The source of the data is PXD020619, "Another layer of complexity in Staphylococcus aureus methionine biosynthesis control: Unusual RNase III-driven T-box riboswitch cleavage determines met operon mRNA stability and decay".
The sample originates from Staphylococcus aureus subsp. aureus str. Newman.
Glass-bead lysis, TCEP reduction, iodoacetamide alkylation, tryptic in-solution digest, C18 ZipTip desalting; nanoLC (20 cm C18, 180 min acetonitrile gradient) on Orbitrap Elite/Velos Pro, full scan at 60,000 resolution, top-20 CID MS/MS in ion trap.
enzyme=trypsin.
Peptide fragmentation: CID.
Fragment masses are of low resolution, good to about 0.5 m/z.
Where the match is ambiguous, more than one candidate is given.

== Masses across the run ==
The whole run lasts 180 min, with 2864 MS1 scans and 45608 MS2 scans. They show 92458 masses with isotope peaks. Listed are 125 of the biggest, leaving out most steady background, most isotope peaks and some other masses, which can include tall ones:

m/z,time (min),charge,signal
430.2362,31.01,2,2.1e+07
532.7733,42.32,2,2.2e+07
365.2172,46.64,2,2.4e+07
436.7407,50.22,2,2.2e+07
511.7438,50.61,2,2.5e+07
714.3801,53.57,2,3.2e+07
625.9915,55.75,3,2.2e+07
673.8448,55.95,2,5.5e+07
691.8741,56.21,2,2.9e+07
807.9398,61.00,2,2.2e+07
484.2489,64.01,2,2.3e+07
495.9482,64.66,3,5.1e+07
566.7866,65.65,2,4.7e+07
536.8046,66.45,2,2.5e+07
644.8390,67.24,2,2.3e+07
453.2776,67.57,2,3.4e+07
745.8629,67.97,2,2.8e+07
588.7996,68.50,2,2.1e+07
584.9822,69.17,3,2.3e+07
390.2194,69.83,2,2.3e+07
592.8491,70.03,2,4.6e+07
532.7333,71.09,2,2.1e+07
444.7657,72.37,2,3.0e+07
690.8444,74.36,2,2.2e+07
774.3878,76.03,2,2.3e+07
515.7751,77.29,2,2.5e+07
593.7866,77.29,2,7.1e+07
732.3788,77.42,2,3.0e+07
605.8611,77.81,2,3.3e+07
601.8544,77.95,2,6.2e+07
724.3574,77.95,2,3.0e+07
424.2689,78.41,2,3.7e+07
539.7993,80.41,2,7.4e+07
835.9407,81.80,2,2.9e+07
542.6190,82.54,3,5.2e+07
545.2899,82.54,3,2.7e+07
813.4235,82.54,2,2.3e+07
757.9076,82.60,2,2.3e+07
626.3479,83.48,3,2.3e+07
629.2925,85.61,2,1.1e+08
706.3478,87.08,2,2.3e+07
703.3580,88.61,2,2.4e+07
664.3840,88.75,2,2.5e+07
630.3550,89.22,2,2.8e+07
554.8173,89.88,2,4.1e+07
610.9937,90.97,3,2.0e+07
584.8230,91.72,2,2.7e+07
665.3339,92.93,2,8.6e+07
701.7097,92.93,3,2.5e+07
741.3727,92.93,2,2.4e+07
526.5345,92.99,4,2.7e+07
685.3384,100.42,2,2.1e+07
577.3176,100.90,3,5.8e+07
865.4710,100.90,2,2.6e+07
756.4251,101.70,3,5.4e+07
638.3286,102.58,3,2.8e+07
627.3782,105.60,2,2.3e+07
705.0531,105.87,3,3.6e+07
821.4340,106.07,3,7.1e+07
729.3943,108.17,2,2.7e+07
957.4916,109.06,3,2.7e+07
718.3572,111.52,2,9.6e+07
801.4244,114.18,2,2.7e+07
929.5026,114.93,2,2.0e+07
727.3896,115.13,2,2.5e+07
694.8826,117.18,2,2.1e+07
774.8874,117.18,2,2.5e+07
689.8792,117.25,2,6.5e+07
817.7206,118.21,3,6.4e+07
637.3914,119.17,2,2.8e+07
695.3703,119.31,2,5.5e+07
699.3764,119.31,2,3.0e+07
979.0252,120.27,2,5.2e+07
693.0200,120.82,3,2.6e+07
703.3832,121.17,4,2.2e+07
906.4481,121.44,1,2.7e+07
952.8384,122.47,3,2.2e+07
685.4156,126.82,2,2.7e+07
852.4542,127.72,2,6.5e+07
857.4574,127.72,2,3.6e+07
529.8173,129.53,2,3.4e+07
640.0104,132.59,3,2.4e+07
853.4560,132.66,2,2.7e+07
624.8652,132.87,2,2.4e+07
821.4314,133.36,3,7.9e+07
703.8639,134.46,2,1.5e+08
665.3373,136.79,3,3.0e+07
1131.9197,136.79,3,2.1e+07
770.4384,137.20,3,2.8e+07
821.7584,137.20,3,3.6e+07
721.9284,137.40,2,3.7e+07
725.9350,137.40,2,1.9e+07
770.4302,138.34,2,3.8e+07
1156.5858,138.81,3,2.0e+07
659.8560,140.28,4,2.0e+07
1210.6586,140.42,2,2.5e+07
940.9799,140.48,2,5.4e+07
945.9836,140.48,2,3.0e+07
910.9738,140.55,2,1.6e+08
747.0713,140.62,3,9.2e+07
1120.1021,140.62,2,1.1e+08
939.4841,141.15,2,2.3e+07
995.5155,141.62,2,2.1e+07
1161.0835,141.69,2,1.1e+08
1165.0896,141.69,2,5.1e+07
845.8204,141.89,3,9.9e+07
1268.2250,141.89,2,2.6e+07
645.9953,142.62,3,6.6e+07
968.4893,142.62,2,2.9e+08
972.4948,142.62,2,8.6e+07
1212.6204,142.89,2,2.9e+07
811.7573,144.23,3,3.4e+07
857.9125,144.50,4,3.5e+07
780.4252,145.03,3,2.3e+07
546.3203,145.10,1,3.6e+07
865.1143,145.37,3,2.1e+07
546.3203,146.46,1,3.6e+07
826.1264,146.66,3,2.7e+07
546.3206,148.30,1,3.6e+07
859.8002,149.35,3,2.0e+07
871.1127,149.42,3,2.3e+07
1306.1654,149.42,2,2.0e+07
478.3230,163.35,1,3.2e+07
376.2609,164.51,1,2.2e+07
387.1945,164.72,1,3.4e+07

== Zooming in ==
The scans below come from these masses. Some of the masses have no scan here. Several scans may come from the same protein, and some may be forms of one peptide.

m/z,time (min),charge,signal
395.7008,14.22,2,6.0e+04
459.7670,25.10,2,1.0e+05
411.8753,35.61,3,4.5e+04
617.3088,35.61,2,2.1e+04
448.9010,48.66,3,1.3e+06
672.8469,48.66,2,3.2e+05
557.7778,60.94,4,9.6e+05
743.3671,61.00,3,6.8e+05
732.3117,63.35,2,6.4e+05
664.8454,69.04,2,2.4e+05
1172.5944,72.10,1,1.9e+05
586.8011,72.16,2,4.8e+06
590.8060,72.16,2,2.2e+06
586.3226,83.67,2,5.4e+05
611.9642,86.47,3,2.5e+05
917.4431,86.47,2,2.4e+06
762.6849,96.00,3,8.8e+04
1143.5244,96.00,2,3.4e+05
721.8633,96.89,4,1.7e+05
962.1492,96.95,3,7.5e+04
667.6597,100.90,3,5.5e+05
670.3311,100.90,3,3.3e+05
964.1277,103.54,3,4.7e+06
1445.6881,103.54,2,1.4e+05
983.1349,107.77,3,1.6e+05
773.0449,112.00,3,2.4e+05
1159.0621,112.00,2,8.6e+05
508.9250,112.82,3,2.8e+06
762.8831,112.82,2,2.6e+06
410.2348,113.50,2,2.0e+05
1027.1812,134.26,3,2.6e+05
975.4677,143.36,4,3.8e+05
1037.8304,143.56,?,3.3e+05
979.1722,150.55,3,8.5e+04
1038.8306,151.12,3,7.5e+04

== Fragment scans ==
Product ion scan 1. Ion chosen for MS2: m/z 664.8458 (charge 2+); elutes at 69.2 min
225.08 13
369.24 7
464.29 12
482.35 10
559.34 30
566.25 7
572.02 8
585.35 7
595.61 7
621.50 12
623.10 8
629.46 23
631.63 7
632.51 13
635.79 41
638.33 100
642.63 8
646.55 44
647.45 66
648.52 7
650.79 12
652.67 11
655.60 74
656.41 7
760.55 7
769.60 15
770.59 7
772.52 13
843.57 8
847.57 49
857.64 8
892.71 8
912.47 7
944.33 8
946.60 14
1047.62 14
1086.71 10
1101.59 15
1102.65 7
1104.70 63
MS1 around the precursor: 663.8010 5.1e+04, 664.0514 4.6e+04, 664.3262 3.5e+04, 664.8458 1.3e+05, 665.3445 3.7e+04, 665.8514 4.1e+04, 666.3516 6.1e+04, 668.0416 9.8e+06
Match: SHGTVSIYDALR[+10.0083] [toss-up, 50%]; or SHGTVSIYDAIR[+10.0083] [toss-up, 50%]
Mass alone cannot separate the I and L versions.
Source protein: Penicillin binding protein 2 (pbpB, A0A0H3KCS5)
Assigned peaks (best match):
y3 +ALR[+10.0083] 369.24
y5 +YD 647.45
y6 +I 760.55
y7 +S 847.57
y8 +V 946.60
y9 +T 1047.62
y10 +G 1104.70
y11(2+) +H 621.50
b2 +SH 225.08
b5 +GTV 482.35
y5-H2O 629.46
y10-H2O 1086.71
b5-H2O 464.29
prec-H2O(2+) 655.60
y5 iso1 648.52

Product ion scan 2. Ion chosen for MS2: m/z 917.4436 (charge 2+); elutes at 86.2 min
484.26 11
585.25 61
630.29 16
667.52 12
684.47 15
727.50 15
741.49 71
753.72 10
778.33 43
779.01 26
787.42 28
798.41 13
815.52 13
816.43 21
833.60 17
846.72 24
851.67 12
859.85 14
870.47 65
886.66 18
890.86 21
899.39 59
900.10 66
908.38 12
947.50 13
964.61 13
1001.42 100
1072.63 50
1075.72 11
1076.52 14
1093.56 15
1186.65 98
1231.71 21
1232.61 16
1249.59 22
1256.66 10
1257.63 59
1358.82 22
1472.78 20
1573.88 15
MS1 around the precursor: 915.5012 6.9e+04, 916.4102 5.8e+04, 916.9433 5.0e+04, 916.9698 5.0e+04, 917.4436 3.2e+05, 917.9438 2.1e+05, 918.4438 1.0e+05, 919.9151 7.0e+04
Match: IFTNTANAMEGVTDDVK[+8.0142] [near certain, 99%]
Source protein: Catalase (katA, Q99UE2)
Assigned peaks:
y4 484.26
y5 +T 585.25
y6 +V 684.47
y7 +G 741.49
y8 +E 870.47
y9 +M 1001.42
y10 +A 1072.63
y11 +N 1186.65
y12 +A 1257.63
y13 +T 1358.82
y14 +N 1472.78
y15 +T 1573.88
y15(2+) 787.42
b8 833.60
b9 +M 964.61
b10 +E 1093.56
b12 +GV 1249.59
y6-NH3 667.52
b6-H2O 630.29
b8-H2O 815.52
b8-NH3 816.43
b9-NH3 947.50
b10-H2O 1075.72
b10-NH3 1076.52
b12-H2O 1231.71
prec-H2O(2+) 908.38

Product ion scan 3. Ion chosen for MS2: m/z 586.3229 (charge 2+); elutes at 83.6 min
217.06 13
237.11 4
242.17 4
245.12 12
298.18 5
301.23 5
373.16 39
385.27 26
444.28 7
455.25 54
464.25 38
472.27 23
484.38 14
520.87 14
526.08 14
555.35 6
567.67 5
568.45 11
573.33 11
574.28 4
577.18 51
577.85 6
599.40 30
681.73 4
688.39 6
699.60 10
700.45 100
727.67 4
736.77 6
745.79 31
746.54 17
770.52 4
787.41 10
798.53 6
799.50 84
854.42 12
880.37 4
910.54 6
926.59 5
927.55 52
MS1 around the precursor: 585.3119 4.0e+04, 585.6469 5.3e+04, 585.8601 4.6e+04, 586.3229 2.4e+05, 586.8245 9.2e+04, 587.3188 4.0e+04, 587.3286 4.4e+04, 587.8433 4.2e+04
Match: MLQVTDVSLR[+10.0083] [near certain, 99%]
Source protein: ABC transporter ATP-binding protein (NWMN_1303, A0A0H3KCP0)
Assigned peaks:
y2 +LR[+10.0083] 298.18
y3 +S 385.27
y4 +V 484.38
y5 +D 599.40
y6 +T 700.45
y7 +V 799.50
y8 +Q 927.55
y8(2+) 464.25
y9(2+) +L 520.87
b2 +ML 245.12
b3 +Q 373.16
b4 +V 472.27
b5 +T 573.33
b6 +D 688.39
b7 +V 787.41
y8-NH3 910.54
b4-NH3 455.25
b5-H2O 555.35
b7-NH3 770.52
a2 217.06
a4 444.28
prec-H2O(2+) 577.18
b5 iso1 574.28

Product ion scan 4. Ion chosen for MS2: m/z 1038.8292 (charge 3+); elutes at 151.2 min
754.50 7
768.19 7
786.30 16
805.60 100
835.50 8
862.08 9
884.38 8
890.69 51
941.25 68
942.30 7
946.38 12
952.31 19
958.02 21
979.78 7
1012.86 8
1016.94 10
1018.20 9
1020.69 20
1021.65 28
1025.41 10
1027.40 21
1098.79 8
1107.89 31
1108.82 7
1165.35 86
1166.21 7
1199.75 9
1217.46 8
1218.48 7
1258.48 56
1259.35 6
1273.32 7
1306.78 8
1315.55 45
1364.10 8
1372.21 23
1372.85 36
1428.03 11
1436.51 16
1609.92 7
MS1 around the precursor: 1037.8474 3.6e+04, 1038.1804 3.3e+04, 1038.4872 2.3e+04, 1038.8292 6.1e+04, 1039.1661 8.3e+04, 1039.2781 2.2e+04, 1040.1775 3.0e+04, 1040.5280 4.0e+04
Match: [+57.0215]-DAQNNWDFWTGLPEALHQVTILMSDR [likely, 70%]
Source protein: Catalase (katA, Q99UE2) (or a close relative), if the peptide is right
Assigned peaks:
y7 835.50
y10 +HQV 1199.75
y14 1609.92
y14(2+) 805.60
y15(2+) +L 862.08
y16(2+) +G 890.69
y17(2+) +T 941.25
y19(2+) +FW 1107.89
y20(2+) +D 1165.35
y21(2+) +W 1258.48
y22(2+) +N 1315.55
y23(2+) +N 1372.21
y24(2+) +Q 1436.51
y24(3+) 958.02
b6 786.30
b17(2+) 1027.40
y19-H2O(2+) 1098.79
b6-H2O 768.19
b7-NH3 884.38
b9-NH3 1217.46
b17-H2O(2+) 1018.20
b9-NH3 iso1 1218.48

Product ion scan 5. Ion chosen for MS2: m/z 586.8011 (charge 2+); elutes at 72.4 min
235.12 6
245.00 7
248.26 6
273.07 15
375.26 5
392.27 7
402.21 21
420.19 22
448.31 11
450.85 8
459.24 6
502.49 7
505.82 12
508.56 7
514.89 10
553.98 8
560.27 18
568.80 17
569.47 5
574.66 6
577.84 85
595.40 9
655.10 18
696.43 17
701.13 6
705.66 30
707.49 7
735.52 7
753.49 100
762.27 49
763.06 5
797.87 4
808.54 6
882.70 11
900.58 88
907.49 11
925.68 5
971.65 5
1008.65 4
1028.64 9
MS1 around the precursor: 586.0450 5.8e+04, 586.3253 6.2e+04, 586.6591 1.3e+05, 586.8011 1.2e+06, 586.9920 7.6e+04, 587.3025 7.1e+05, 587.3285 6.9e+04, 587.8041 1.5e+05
Match: GSGAFGTFTVTK [near certain, 99%]
Source protein: Catalase (katA, Q99UE2) (or a close relative)
Assigned peaks:
y2 +TK 248.26
y4 +TV 448.31
y5 +F 595.40
y6 +T 696.43
y7 +G 753.49
y8 +F 900.58
y8(2+) 450.85
y9 +A 971.65
y10 +G 1028.64
y10(2+) 514.89
b4 273.07
b5 +F 420.19
y7-H2O 735.52
y10-H2O(2+) 505.82
b5-H2O 402.21
b6-H2O 459.24
b7-H2O 560.27
b8-H2O 707.49
b9-H2O 808.54
b10-H2O 907.49
b11-H2O 1008.65
a5 392.27
prec-H2O(2+) 577.84

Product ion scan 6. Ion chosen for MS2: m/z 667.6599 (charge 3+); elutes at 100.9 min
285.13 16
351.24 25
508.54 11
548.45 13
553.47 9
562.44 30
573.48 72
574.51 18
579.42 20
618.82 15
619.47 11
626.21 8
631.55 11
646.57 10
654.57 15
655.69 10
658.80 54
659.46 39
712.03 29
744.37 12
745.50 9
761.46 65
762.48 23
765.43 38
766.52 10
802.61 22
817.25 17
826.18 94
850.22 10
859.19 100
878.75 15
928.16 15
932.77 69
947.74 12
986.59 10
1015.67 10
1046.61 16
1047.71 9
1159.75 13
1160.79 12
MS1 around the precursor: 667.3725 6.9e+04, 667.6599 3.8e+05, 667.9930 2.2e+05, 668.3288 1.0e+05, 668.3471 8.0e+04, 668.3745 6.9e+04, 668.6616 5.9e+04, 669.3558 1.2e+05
Match: HFLNNVC[+57.0215]THIADLDFGK [near certain, 99%]
Source protein: ABC transporter ATP-binding protein (NWMN_1303, A0A0H3KCP0)
Assigned peaks:
y3 +FGK 351.24
y5 +LD 579.42
y7 +AD 765.43
y9 +HI 1015.67
y9(2+) 508.54
y14(2+) 802.61
y15(2+) +L 859.19
y16(2+) +F 932.77
b2 +HF 285.13
b5 +LNN 626.21
b8 +VC[+57.0215]T 986.59
b9(2+) +H 562.44
b10(2+) +I 618.82
b11(2+) +A 654.57
b12(2+) +D 712.03
b14(2+) +LD 826.18
b16(2+) +FG 928.16
b9-H2O(2+) 553.47
y7 iso1 766.52

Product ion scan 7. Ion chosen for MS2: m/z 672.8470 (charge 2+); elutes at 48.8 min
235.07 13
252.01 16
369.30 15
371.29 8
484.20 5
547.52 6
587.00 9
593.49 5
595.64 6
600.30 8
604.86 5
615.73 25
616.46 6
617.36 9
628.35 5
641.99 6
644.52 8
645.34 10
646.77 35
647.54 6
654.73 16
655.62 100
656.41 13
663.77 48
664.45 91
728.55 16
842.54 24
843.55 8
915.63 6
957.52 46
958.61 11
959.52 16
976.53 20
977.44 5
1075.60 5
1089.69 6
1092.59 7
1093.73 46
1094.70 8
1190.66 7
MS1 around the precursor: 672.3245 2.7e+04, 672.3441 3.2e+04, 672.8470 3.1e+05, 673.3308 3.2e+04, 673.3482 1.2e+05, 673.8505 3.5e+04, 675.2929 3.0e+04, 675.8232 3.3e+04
Match: NHK[+8.0142]DNPFDLTK[+8.0142] [near certain, 99%]
Source protein: Catalase (katA, Q99UE2) (or a close relative)
Assigned peaks:
y3 +LTK[+8.0142] 369.30
y6 +PFD 728.55
y7 +N 842.54
y8 +D 957.52
y9 +K[+8.0142] 1093.73
y9(2+) 547.52
y10(2+) +H 615.73
b2 +NH 252.01
b5 +K[+8.0142]DN 617.36
b8 +PFD 976.53
b9 +L 1089.69
b10 +T 1190.66
y9-H2O 1075.60
b2-NH3 235.07
b3-NH3 371.29
b5-NH3 600.30
b8-NH3 959.52
b10-H2O(2+) 587.00
prec-H2O(2+) 663.77
y8 iso1 958.61
b8 iso1 977.44
y9 iso1 1094.70

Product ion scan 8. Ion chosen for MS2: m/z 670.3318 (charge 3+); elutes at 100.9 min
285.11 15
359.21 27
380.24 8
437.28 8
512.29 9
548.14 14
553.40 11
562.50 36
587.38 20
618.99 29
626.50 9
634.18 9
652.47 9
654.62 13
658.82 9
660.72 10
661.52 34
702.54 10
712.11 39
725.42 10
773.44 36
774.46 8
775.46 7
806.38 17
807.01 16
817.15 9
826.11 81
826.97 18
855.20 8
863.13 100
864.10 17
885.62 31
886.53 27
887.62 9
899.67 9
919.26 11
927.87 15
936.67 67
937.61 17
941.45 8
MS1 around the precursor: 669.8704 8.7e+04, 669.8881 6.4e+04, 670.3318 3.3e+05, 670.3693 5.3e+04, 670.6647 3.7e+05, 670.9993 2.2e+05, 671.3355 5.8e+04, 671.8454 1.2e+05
Compared with scan 6, this peptide measures about 8.02 Da heavier. Shared peaks include that scan's b2, b5, b9(2+), b11(2+), b12(2+) and b14(2+). Shifted by that mass, divided by the ion's charge: scan 6's y3 to 359.21, y5 to 587.38, y7 to 773.44, y14(2+) to 806.38, y15(2+) to 863.13.
Match: HFLNNVC[+57.0215]THIADLDFGK[+8.0142] [near certain, 99%]
Source protein: ABC transporter ATP-binding protein (NWMN_1303, A0A0H3KCP0)
Assigned peaks:
y3 +FGK[+8.0142] 359.21
y5 +LD 587.38
y6 +D 702.54
y7 +A 773.44
y14(2+) 806.38
y15(2+) +L 863.13
y16(2+) +F 936.67
b2 +HF 285.11
b5 +LNN 626.50
b6 +V 725.42
b7 +C[+57.0215] 885.62
b9(2+) +TH 562.50
b11(2+) +IA 654.62
b12(2+) +D 712.11
b14(2+) +LD 826.11
b15(2+) +F 899.67
b3-H2O 380.24
b9-H2O(2+) 553.40
b14-H2O(2+) 817.15
b4 or y9(2+) 512.29
y7 iso1 774.46

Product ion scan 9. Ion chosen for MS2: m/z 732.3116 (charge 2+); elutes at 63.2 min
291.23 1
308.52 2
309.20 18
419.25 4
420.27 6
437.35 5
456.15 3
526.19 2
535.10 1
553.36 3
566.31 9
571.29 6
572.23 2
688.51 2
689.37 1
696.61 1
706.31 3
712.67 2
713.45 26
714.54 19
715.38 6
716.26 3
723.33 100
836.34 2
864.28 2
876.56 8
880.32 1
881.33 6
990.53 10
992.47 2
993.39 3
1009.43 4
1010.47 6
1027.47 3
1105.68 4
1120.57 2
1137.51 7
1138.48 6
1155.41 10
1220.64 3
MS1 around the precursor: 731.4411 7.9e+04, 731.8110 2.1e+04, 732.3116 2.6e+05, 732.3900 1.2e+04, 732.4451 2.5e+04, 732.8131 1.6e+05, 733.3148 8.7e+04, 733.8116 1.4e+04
Match: QDDDNYFEQPGK[+8.0142] [near certain, 99%]
Source protein: Catalase (katA, Q99UE2) (or a close relative)
Assigned peaks:
y3 +PGK[+8.0142] 309.20
y4 +Q 437.35
y5 +E 566.31
y6 +F 713.45
y7 +Y 876.56
y8 +N 990.53
y9 +D 1105.68
y9(2+) 553.36
y10 +D 1220.64
b8 1027.47
b9 +Q 1155.41
y3-H2O 291.23
y4-H2O 419.25
y4-NH3 420.27
b4-H2O 456.15
b5-NH3 571.29
b7-H2O 880.32
b7-NH3 881.33
b8-H2O 1009.43
b8-NH3 1010.47
b9-H2O 1137.51
prec-H2O(2+) 723.33
b5-NH3 iso1 572.23

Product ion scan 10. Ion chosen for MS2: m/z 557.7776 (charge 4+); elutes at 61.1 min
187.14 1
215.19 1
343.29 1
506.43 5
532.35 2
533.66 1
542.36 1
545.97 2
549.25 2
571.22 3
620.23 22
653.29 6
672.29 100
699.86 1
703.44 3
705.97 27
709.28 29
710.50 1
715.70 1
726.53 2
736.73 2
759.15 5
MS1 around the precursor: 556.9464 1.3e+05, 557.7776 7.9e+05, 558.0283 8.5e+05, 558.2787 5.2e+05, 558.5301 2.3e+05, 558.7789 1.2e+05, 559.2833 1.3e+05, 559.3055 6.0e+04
Match: LTGVFGHPVSDRENSMTAGPR [very likely, 90%]
Source protein: Catalase (katA, Q99UE2) (or a close relative)
Assigned peaks:
y14(2+) 759.15
y14(3+) 506.43
y17(3+) +FGH 620.23
y19(3+) +GV 672.29
y20(3+) +T 705.97

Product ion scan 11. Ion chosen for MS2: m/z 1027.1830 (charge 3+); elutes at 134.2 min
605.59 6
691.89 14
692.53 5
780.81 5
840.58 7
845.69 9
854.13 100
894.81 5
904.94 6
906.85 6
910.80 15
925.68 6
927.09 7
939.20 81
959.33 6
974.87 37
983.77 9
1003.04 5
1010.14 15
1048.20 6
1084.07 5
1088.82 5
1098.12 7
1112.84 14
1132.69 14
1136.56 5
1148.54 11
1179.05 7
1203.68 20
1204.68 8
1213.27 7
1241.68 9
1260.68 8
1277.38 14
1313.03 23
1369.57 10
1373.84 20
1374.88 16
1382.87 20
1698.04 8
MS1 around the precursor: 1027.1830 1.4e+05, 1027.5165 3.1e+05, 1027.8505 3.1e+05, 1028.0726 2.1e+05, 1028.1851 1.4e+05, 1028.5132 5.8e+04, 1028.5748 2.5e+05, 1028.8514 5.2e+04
Match: DLNLAEEAYLAGLPQVPNNYNIYDHPK[+8.0142] [very likely, 90%]
Source protein: Penicillin binding protein 2 (pbpB, A0A0H3KCS5)
Assigned peaks:
y11 1382.87
y11(2+) 691.89
y14(2+) +PQV 854.13
y15(2+) +L 910.80
y16(2+) +G 939.20
y17(2+) +A 974.87
y19(2+) +YL 1112.84
y20(2+) +A 1148.54
y22(2+) +EE 1277.38
y23(2+) +A 1313.03
y24(2+) +L 1369.57
b10 1132.69
b11 +A 1203.68
b12 +G 1260.68
b13 +L 1373.84
b16 +PQV 1698.04
b16-H2O(2+) 840.58
b19-H2O(2+) 1003.04
b11 iso1 1204.68
b13 iso1 1374.88

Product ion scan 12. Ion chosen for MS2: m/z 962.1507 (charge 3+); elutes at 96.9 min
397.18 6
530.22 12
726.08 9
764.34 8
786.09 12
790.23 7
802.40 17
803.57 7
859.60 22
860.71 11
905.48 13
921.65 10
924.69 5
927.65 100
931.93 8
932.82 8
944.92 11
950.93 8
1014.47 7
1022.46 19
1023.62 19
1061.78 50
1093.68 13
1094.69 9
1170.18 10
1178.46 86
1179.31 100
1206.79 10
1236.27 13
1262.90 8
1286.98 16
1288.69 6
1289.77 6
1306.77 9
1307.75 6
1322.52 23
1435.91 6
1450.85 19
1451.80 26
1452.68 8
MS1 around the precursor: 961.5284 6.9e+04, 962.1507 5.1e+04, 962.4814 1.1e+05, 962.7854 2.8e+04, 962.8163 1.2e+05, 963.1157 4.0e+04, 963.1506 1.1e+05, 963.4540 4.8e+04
Match: NQATDPHPTGSSLKPFLAYGPAIENMK [very likely, 90%]
Source protein: Penicillin binding protein 2 (pbpB, A0A0H3KCS5)
Assigned peaks:
y7 802.40
y8 +G 859.60
y9 +Y 1022.46
y10 +A 1093.68
y11 +L 1206.79
y13 +PF 1450.85
y13(2+) 726.08
y14(2+) +K 790.23
y22(2+) 1178.46
y22(3+) 786.09
b5 530.22
b7 +PH 764.34
b13 1306.77
b18(2+) 931.93
b4-H2O 397.18
b13-H2O 1288.69
y7 iso1 803.57
y8 iso1 860.71
y10 iso1 1094.69
b13-H2O iso1 1289.77
b13 iso1 1307.75

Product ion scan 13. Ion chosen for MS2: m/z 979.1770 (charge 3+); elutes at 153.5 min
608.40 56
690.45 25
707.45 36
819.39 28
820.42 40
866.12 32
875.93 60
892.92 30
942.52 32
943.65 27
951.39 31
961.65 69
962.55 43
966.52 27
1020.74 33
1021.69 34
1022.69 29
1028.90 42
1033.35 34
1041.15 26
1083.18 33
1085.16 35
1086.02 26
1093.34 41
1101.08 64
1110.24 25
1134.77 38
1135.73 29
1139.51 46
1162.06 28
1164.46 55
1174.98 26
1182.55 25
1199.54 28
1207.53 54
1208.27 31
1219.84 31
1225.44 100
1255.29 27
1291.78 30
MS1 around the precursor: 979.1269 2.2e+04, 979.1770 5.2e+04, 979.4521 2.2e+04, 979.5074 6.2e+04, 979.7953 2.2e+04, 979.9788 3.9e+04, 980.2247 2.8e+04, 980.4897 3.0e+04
Match: not identified

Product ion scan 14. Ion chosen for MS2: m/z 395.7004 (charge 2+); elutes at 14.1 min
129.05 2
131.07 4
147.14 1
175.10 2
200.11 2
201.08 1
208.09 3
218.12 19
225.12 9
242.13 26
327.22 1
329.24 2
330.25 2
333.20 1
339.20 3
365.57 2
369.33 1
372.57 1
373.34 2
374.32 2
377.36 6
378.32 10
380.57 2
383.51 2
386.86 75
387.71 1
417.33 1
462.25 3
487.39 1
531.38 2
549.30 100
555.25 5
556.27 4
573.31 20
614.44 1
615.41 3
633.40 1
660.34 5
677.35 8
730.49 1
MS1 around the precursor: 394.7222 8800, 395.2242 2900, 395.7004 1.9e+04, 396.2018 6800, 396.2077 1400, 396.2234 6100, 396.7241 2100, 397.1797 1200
Match: LQSEDAK [near certain, 99%]
Source protein: Catalase (katA, Q99UE2)
Assigned peaks:
y2 +AK 218.12
y4 +ED 462.25
y5 +S 549.30
y6 +Q 677.35
y6(2+) 339.20
b2 +LQ 242.13
b5 +SED 573.31
y1-H2O 129.05
y6-NH3 660.34
y6-H2O(2+) 330.25
b2-NH3 225.12
b5-H2O 555.25
prec-H2O(2+) 386.86

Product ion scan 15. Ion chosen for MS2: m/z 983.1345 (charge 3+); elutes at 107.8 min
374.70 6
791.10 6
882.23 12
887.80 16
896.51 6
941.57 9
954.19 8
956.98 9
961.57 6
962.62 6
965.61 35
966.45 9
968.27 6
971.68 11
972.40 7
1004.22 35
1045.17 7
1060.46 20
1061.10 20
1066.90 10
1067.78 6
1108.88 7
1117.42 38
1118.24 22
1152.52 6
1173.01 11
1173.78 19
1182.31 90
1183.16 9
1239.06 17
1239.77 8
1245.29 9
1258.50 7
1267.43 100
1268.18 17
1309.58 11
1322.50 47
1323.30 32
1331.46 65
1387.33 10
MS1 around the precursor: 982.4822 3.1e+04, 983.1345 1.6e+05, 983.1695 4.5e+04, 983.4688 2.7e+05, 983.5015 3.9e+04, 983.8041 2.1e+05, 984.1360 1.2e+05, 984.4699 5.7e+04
Match: [+57.0215]-TQQGIENLTDEEAAEIIATDRDSSQR [long shot, 30%]
Source protein: Catalase (katA, Q99UE2), if the peptide is right
Assigned peaks:
y6(2+) 374.70
y18(2+) 1004.22
y19(2+) +L 1060.46
y20(2+) +N 1117.42
y21(2+) +E 1182.31
y22(2+) +I 1239.06
y23(2+) +G 1267.43
y24(2+) +Q 1331.46
b8 941.57
b17(2+) 956.98
b25(2+) 1387.33
y21-H2O(2+) 1173.01
y24(3+) or y16-NH3(2+) 887.80

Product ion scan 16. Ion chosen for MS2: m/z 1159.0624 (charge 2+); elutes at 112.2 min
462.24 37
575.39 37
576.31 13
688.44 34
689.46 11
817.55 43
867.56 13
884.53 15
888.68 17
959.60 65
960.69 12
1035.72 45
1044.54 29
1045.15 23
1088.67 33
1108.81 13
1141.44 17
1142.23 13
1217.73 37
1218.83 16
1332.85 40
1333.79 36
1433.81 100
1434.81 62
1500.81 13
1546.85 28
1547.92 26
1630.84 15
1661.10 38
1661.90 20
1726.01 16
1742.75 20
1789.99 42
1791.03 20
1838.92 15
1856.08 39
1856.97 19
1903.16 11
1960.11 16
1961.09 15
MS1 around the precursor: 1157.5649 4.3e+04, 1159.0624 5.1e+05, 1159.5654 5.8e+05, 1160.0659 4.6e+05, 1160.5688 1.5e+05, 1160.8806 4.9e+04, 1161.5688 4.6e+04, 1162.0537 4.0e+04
Match: TQQGIENLTDEEAAEIIATDR [near certain, 99%]
Source protein: Catalase (katA, Q99UE2)
Assigned peaks:
y4 462.24
y5 +I 575.39
y6 +I 688.44
y7 +E 817.55
y8 +A 888.68
y9 +A 959.60
y10 +E 1088.67
y11 +E 1217.73
y12 +D 1332.85
y13 +T 1433.81
y14 +L 1546.85
y15 +N 1661.10
y16 +E 1789.99
y17 +I 1903.16
y18 +G 1960.11
y19(2+) +Q 1044.54
y20(2+) +Q 1108.81
b8 884.53
b14 1500.81
b17 +EII 1856.08
y19-H2O(2+) 1035.72
b8-NH3 867.56
b16-NH3 1726.01
b17-NH3 1838.92
y5 iso1 576.31
y6 iso1 689.46
y9 iso1 960.69
y11 iso1 1218.83
y12 iso1 1333.79
y13 iso1 1434.81
y14 iso1 1547.92
y16 iso1 1791.03
b17 iso1 1856.97
y18 iso1 1961.09

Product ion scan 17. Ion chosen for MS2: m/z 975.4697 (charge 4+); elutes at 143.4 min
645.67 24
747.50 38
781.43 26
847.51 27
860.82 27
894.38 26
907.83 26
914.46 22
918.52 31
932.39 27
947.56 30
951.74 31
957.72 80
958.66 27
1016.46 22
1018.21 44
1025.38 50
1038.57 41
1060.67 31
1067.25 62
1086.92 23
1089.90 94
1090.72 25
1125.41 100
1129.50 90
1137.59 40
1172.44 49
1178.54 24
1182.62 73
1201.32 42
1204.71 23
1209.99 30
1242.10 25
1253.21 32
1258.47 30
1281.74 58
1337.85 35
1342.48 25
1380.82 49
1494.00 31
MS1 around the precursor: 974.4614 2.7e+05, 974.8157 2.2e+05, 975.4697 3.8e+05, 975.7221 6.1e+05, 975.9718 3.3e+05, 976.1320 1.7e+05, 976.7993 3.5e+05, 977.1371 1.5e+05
Match: AAELEGEFAEMNGWNAEADAAN[+0.9840]LLSGLGIDPTLHDKK [likely, 70%]; or AAELEGEFAEMNGWNAEADAANLLSGLGIDPTLHDKK with an M+1 precursor [long shot, 10%]
The 1 Da shift has two readings: isotope or deamidation.
Source protein: ABC transporter ATP-binding protein (NWMN_1303, A0A0H3KCP0), if the peptide is right
Assigned peaks (best match):
y13 1380.82
y14 +L 1494.00
y14(2+) 747.50
y18(2+) 932.39
y23(2+) 1182.62
y26(3+) +NGW 907.83
y27(3+) +M 951.74
y32(3+) 1129.50
y33(3+) +E 1172.44
y35(3+) +EL 1253.21
b8 847.51
b9 +A 918.52
b11 +EM 1178.54
y29(3+) or b19(2+) 1018.21
b21(2+) or y21(2+) 1089.90

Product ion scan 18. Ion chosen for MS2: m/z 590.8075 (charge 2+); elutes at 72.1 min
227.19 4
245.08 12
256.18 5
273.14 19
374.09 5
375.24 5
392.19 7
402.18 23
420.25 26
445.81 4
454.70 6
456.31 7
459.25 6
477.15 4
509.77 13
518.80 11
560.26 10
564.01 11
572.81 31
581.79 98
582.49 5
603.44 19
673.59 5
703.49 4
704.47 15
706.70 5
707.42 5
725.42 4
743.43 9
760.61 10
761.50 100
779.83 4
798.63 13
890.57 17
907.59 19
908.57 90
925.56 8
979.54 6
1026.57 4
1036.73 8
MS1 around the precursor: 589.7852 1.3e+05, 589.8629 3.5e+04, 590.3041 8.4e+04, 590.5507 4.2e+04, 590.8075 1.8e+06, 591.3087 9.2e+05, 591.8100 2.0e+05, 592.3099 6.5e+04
Against scan 5, this peptide measures about 8.01 Da heavier. Shared peaks include scan 5's b4 and b5. Moved by the same mass: that scan's y4 to 456.31, y5 to 603.44, y6 to 704.47, y7 to 761.50, y8 to 908.57.
Match: GSGAFGTFTVTK[+8.0142] [near certain, 99%]
Source protein: Catalase (katA, Q99UE2) (or a close relative)
Assigned peaks:
y4 456.31
y5 +F 603.44
y6 +T 704.47
y7 +G 761.50
y8 +F 908.57
y9 +A 979.54
y10 +G 1036.73
y10(2+) 518.80
b4 273.14
b5 +F 420.25
b6 +G 477.15
b8 +TF 725.42
b10 +TV 925.56
b11 +T 1026.57
y7-H2O 743.43
y8-H2O 890.57
y8-H2O(2+) 445.81
b5-H2O 402.18
b6-H2O 459.25
b7-H2O 560.26
b8-H2O 707.42
b10-H2O 907.59
a4 245.08
a5 392.19
prec-H2O(2+) 581.79

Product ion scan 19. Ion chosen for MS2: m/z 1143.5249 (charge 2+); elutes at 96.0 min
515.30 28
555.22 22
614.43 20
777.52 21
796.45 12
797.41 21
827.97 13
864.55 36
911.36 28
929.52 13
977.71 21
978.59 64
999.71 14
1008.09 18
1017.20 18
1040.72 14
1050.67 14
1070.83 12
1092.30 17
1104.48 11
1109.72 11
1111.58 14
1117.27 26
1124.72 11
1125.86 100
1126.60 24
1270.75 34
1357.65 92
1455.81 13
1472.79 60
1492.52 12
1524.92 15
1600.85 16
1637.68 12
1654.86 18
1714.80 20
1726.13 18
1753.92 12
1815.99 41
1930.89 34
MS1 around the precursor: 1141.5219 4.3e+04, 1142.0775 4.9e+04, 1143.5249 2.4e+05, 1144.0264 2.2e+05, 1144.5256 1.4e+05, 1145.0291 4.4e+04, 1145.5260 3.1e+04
Match: QNIDTNQDSEYNSYVNFVK[+8.0142] [near certain, 99%]
Source protein: Penicillin binding protein 2 (pbpB, A0A0H3KCS5)
Assigned peaks:
y4 515.30
y5 +V 614.43
y6 +Y 777.52
y7 +S 864.55
y8 +N 978.59
y10 +EY 1270.75
y11 +S 1357.65
y12 +D 1472.79
y13 +Q 1600.85
y14 +N 1714.80
y15 +T 1815.99
y16 +D 1930.89
b8 929.52
y9-NH3 1124.72
y12-NH3 1455.81
b5-NH3 555.22
b7-H2O 796.45
b7-NH3 797.41
b8-H2O 911.36
b14-H2O 1654.86
b15-H2O 1753.92

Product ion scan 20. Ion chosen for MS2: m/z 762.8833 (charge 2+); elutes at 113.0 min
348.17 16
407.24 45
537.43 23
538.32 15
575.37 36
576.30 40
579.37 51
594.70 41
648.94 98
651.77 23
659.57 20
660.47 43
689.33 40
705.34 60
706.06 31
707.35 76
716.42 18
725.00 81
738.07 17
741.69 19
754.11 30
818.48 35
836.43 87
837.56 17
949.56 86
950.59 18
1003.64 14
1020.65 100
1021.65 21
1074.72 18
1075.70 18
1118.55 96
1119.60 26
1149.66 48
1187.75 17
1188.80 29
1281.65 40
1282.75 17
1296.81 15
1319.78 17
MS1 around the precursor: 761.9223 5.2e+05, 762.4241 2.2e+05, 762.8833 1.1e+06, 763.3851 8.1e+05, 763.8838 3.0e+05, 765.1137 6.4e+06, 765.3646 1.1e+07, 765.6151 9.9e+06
Match: DLFEAIEKGDYPK [near certain, 99%]
Source protein: Catalase (katA, Q99UE2) (or a close relative)
Assigned peaks:
y3 +YPK 407.24
y5 +GD 579.37
y6 +K 707.35
y7 +E 836.43
y8 +I 949.56
y9 +A 1020.65
y10 +E 1149.66
y10(2+) 575.37
y11 +F 1296.81
y11(2+) 648.94
y12(2+) +L 705.34
b5 576.30
b6 +I 689.33
b7 +E 818.48
b9 +KG 1003.64
b10 +D 1118.55
b11 +Y 1281.65
a3 348.17
prec-H2O(2+) 754.11
y7 iso1 837.56
y8 iso1 950.59
y9 iso1 1021.65
b10 iso1 1119.60
b11 iso1 1282.75

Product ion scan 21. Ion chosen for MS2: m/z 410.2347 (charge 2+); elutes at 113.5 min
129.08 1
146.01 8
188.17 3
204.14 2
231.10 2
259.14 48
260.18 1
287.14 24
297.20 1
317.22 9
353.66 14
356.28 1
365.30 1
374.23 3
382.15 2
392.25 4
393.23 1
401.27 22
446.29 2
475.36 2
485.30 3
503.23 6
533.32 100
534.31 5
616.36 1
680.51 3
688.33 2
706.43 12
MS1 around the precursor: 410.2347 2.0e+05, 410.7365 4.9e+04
Match: [+26.0157]-IFSEIGK [long shot, 25%]
Source protein: Catalase (katA, Q99UE2) (or a close relative), if the peptide is right
Assigned peaks:
y2 +GK 204.14
y3 +I 317.22
y5 +SE 533.32
y6 +F 680.51
b2 +[+26.0157]-IF 287.14
b3 +S 374.23
b4 +E 503.23
b5 +I 616.36
b4-H2O 485.30
a2 259.14
prec-H2O(2+) 401.27
y5 iso1 534.31

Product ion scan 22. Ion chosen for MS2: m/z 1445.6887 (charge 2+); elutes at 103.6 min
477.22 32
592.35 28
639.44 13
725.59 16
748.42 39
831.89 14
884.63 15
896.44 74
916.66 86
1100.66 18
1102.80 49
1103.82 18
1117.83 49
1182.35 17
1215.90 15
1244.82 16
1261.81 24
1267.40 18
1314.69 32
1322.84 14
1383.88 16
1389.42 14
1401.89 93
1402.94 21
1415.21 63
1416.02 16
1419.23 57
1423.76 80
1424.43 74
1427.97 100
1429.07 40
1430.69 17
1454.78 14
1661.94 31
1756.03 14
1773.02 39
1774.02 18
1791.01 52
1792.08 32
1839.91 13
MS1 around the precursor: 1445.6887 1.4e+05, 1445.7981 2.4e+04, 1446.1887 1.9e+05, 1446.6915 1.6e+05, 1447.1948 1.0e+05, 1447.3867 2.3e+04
Compared with scan 16, this peptide measures about 573.25 Da heavier. Shared peaks include scan 16's b8. Shifted by that mass: that scan's y6 to 1261.81 (y11 here), y10 to 1661.94 (y15 here), y11 to 1791.01 (y16 here).
Match: TQQGIENLTDEEAAEIIATDRDSSQR [very likely, 90%]
Source protein: Catalase (katA, Q99UE2)
Assigned peaks:
y4 477.22
y5 +D 592.35
y6 +R 748.42
y11 1261.81
y15 1661.94
y15(2+) 831.89
y16 +E 1791.01
y20(2+) 1117.83
y21(2+) +E 1182.35
y23(2+) +GI 1267.40
b8 884.63
b10 +TD 1100.66
y11-NH3 1244.82
b6-H2O 639.44
y16 iso1 1792.08

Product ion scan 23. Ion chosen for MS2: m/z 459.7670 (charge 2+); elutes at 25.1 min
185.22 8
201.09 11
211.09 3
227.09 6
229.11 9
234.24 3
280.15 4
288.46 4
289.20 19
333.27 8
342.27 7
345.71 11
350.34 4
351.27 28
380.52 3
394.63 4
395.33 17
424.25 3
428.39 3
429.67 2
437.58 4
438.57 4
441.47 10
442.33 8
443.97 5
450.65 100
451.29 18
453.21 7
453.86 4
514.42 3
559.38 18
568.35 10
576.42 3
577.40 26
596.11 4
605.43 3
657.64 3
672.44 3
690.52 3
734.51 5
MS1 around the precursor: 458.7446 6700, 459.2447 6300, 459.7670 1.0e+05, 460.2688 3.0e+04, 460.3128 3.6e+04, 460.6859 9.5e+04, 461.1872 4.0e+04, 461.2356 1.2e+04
Match: EVIPER[+10.0083]R[+10.0083] [near certain, 99%]
Source protein: Catalase (katA, Q99UE2) (or a close relative)
Assigned peaks:
y1 +R[+10.0083] 185.22
y2 +R[+10.0083] 351.27
y4 +PE 577.40
y4(2+) 289.20
y5 +I 690.52
y5(2+) 345.71
y6(2+) +V 395.33
b2 +EV 229.11
b3 +I 342.27
b5 +PE 568.35
b6 +R[+10.0083] 734.51
y2-H2O 333.27
y4-H2O 559.38
y5-H2O 672.44
b2-H2O 211.09
a2 201.09
prec-H2O(2+) 450.65

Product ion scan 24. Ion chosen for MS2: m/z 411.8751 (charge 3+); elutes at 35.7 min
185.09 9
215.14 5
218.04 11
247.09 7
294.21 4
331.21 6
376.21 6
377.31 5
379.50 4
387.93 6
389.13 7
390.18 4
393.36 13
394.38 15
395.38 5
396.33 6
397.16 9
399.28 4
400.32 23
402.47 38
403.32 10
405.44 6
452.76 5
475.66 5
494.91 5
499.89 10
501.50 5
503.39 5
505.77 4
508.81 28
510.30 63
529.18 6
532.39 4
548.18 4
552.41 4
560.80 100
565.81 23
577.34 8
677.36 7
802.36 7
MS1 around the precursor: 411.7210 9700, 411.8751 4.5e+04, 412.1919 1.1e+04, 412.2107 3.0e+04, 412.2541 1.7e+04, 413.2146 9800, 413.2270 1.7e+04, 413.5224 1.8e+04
Match: ITDKQWEDAK [near certain, 98%]
Source protein: Penicillin binding protein 2 (pbpB, A0A0H3KCS5)
Assigned peaks:
y2 +AK 218.04
y7(2+) 452.76
y8(2+) +D 510.30
y9(2+) +T 560.80
b2 +IT 215.14
b8(2+) 508.81
b8-H2O(2+) 499.89

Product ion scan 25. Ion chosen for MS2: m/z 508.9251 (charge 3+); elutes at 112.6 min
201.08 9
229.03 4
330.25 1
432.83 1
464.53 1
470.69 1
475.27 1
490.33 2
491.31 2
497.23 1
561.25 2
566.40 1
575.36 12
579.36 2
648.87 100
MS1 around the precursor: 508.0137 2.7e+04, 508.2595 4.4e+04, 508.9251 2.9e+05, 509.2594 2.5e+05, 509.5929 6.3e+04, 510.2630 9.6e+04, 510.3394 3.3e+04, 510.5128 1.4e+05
The same neutral mass as scan 20, at another charge and at about the same time. Shared peaks include that scan's y5, y10(2+) and y11(2+).
Match: DLFEAIEKGDYPK [very likely, 90%]
Source protein: Catalase (katA, Q99UE2) (or a close relative)
Assigned peaks:
y5 579.36
y10(2+) 575.36
y11(2+) +F 648.87
b2 +DL 229.03
a2 201.08

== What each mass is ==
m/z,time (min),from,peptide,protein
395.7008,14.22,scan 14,LQSEDAK,katA
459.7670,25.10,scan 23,EVIPER[+10.0083]R[+10.0083],katA (or a close relative)
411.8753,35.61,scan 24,ITDKQWEDAK,pbpB
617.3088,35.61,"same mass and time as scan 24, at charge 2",ITDKQWEDAK,pbpB
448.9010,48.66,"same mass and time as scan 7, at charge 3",NHK[+8.0142]DNPFDLTK[+8.0142],katA (or a close relative)
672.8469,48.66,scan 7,NHK[+8.0142]DNPFDLTK[+8.0142],katA (or a close relative)
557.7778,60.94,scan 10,LTGVFGHPVSDRENSMTAGPR,katA (or a close relative)
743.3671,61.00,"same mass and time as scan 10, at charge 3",LTGVFGHPVSDRENSMTAGPR,katA (or a close relative)
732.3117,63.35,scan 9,QDDDNYFEQPGK[+8.0142],katA (or a close relative)
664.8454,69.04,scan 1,SHGTVSIYDALR[+10.0083] (I or L uncertain),pbpB
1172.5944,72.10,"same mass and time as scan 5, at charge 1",GSGAFGTFTVTK,katA (or a close relative)
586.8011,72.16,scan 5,GSGAFGTFTVTK,katA (or a close relative)
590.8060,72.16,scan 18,GSGAFGTFTVTK[+8.0142],katA (or a close relative)
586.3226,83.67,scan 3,MLQVTDVSLR[+10.0083],ABC transporter ATP-binding protein (A0A0H3KCP0)
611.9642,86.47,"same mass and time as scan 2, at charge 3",IFTNTANAMEGVTDDVK[+8.0142],katA
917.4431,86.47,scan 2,IFTNTANAMEGVTDDVK[+8.0142],katA
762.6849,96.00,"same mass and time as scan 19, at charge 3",QNIDTNQDSEYNSYVNFVK[+8.0142],pbpB
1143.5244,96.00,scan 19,QNIDTNQDSEYNSYVNFVK[+8.0142],pbpB
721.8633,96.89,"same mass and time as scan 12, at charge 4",NQATDPHPTGSSLKPFLAYGPAIENMK,pbpB
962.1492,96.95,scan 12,NQATDPHPTGSSLKPFLAYGPAIENMK,pbpB
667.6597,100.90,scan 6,HFLNNVC[+57.0215]THIADLDFGK,ABC transporter ATP-binding protein (A0A0H3KCP0)
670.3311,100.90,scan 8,HFLNNVC[+57.0215]THIADLDFGK[+8.0142],ABC transporter ATP-binding protein (A0A0H3KCP0)
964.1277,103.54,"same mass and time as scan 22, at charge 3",TQQGIENLTDEEAAEIIATDRDSSQR,katA
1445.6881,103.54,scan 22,TQQGIENLTDEEAAEIIATDRDSSQR,katA
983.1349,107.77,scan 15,[+57.0215]-TQQGIENLTDEEAAEIIATDRDSSQR (only a guess),"katA, if the peptide is right"
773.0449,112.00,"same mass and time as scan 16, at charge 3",TQQGIENLTDEEAAEIIATDR,katA
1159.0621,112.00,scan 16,TQQGIENLTDEEAAEIIATDR,katA
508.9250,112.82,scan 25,DLFEAIEKGDYPK,katA (or a close relative)
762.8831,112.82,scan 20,DLFEAIEKGDYPK,katA (or a close relative)
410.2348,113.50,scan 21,[+26.0157]-IFSEIGK (only a guess),"katA (or a close relative), if the peptide is right"
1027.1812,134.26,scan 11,DLNLAEEAYLAGLPQVPNNYNIYDHPK[+8.0142],pbpB
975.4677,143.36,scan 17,AAELEGEFAEMNGWNAEADAAN[+0.9840]LLSGLGIDPTLHDKK (uncertain),"ABC transporter ATP-binding protein (A0A0H3KCP0), if the peptide is right"
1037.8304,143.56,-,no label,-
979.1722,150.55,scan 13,no label,-
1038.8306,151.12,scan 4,[+57.0215]-DAQNNWDFWTGLPEALHQVTILMSDR (uncertain),"katA (or a close relative), if the peptide is right"

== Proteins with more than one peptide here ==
- Scans 1, 11, 12, 19 and 24: 5 peptides of Penicillin binding protein 2 (pbpB, A0A0H3KCS5). These scans cover residues 218-244, 263-272, 289-307, 388-414 and 441-452 of its 727 residues.
- Scans 2, 5, 7, 9, 10, 14, 16, 18, 20, 22, 23 and 25: 10 peptides of Catalase (katA, Q99UE2). These scans cover residues 8-28, 48-54, 59-70, 219-257, 272-282, 421-432, 436-442 and 445-461 of its 505 residues. 6 of the peptides could also come from a close relative. Scans 4, 15 and 21 may belong here too.
- Scans 3, 6 and 8: 2 peptides of ABC transporter ATP-binding protein (NWMN_1303, A0A0H3KCP0). These scans cover residues 1-10 and 213-229 of its 533 residues. Scan 17 may belong here too.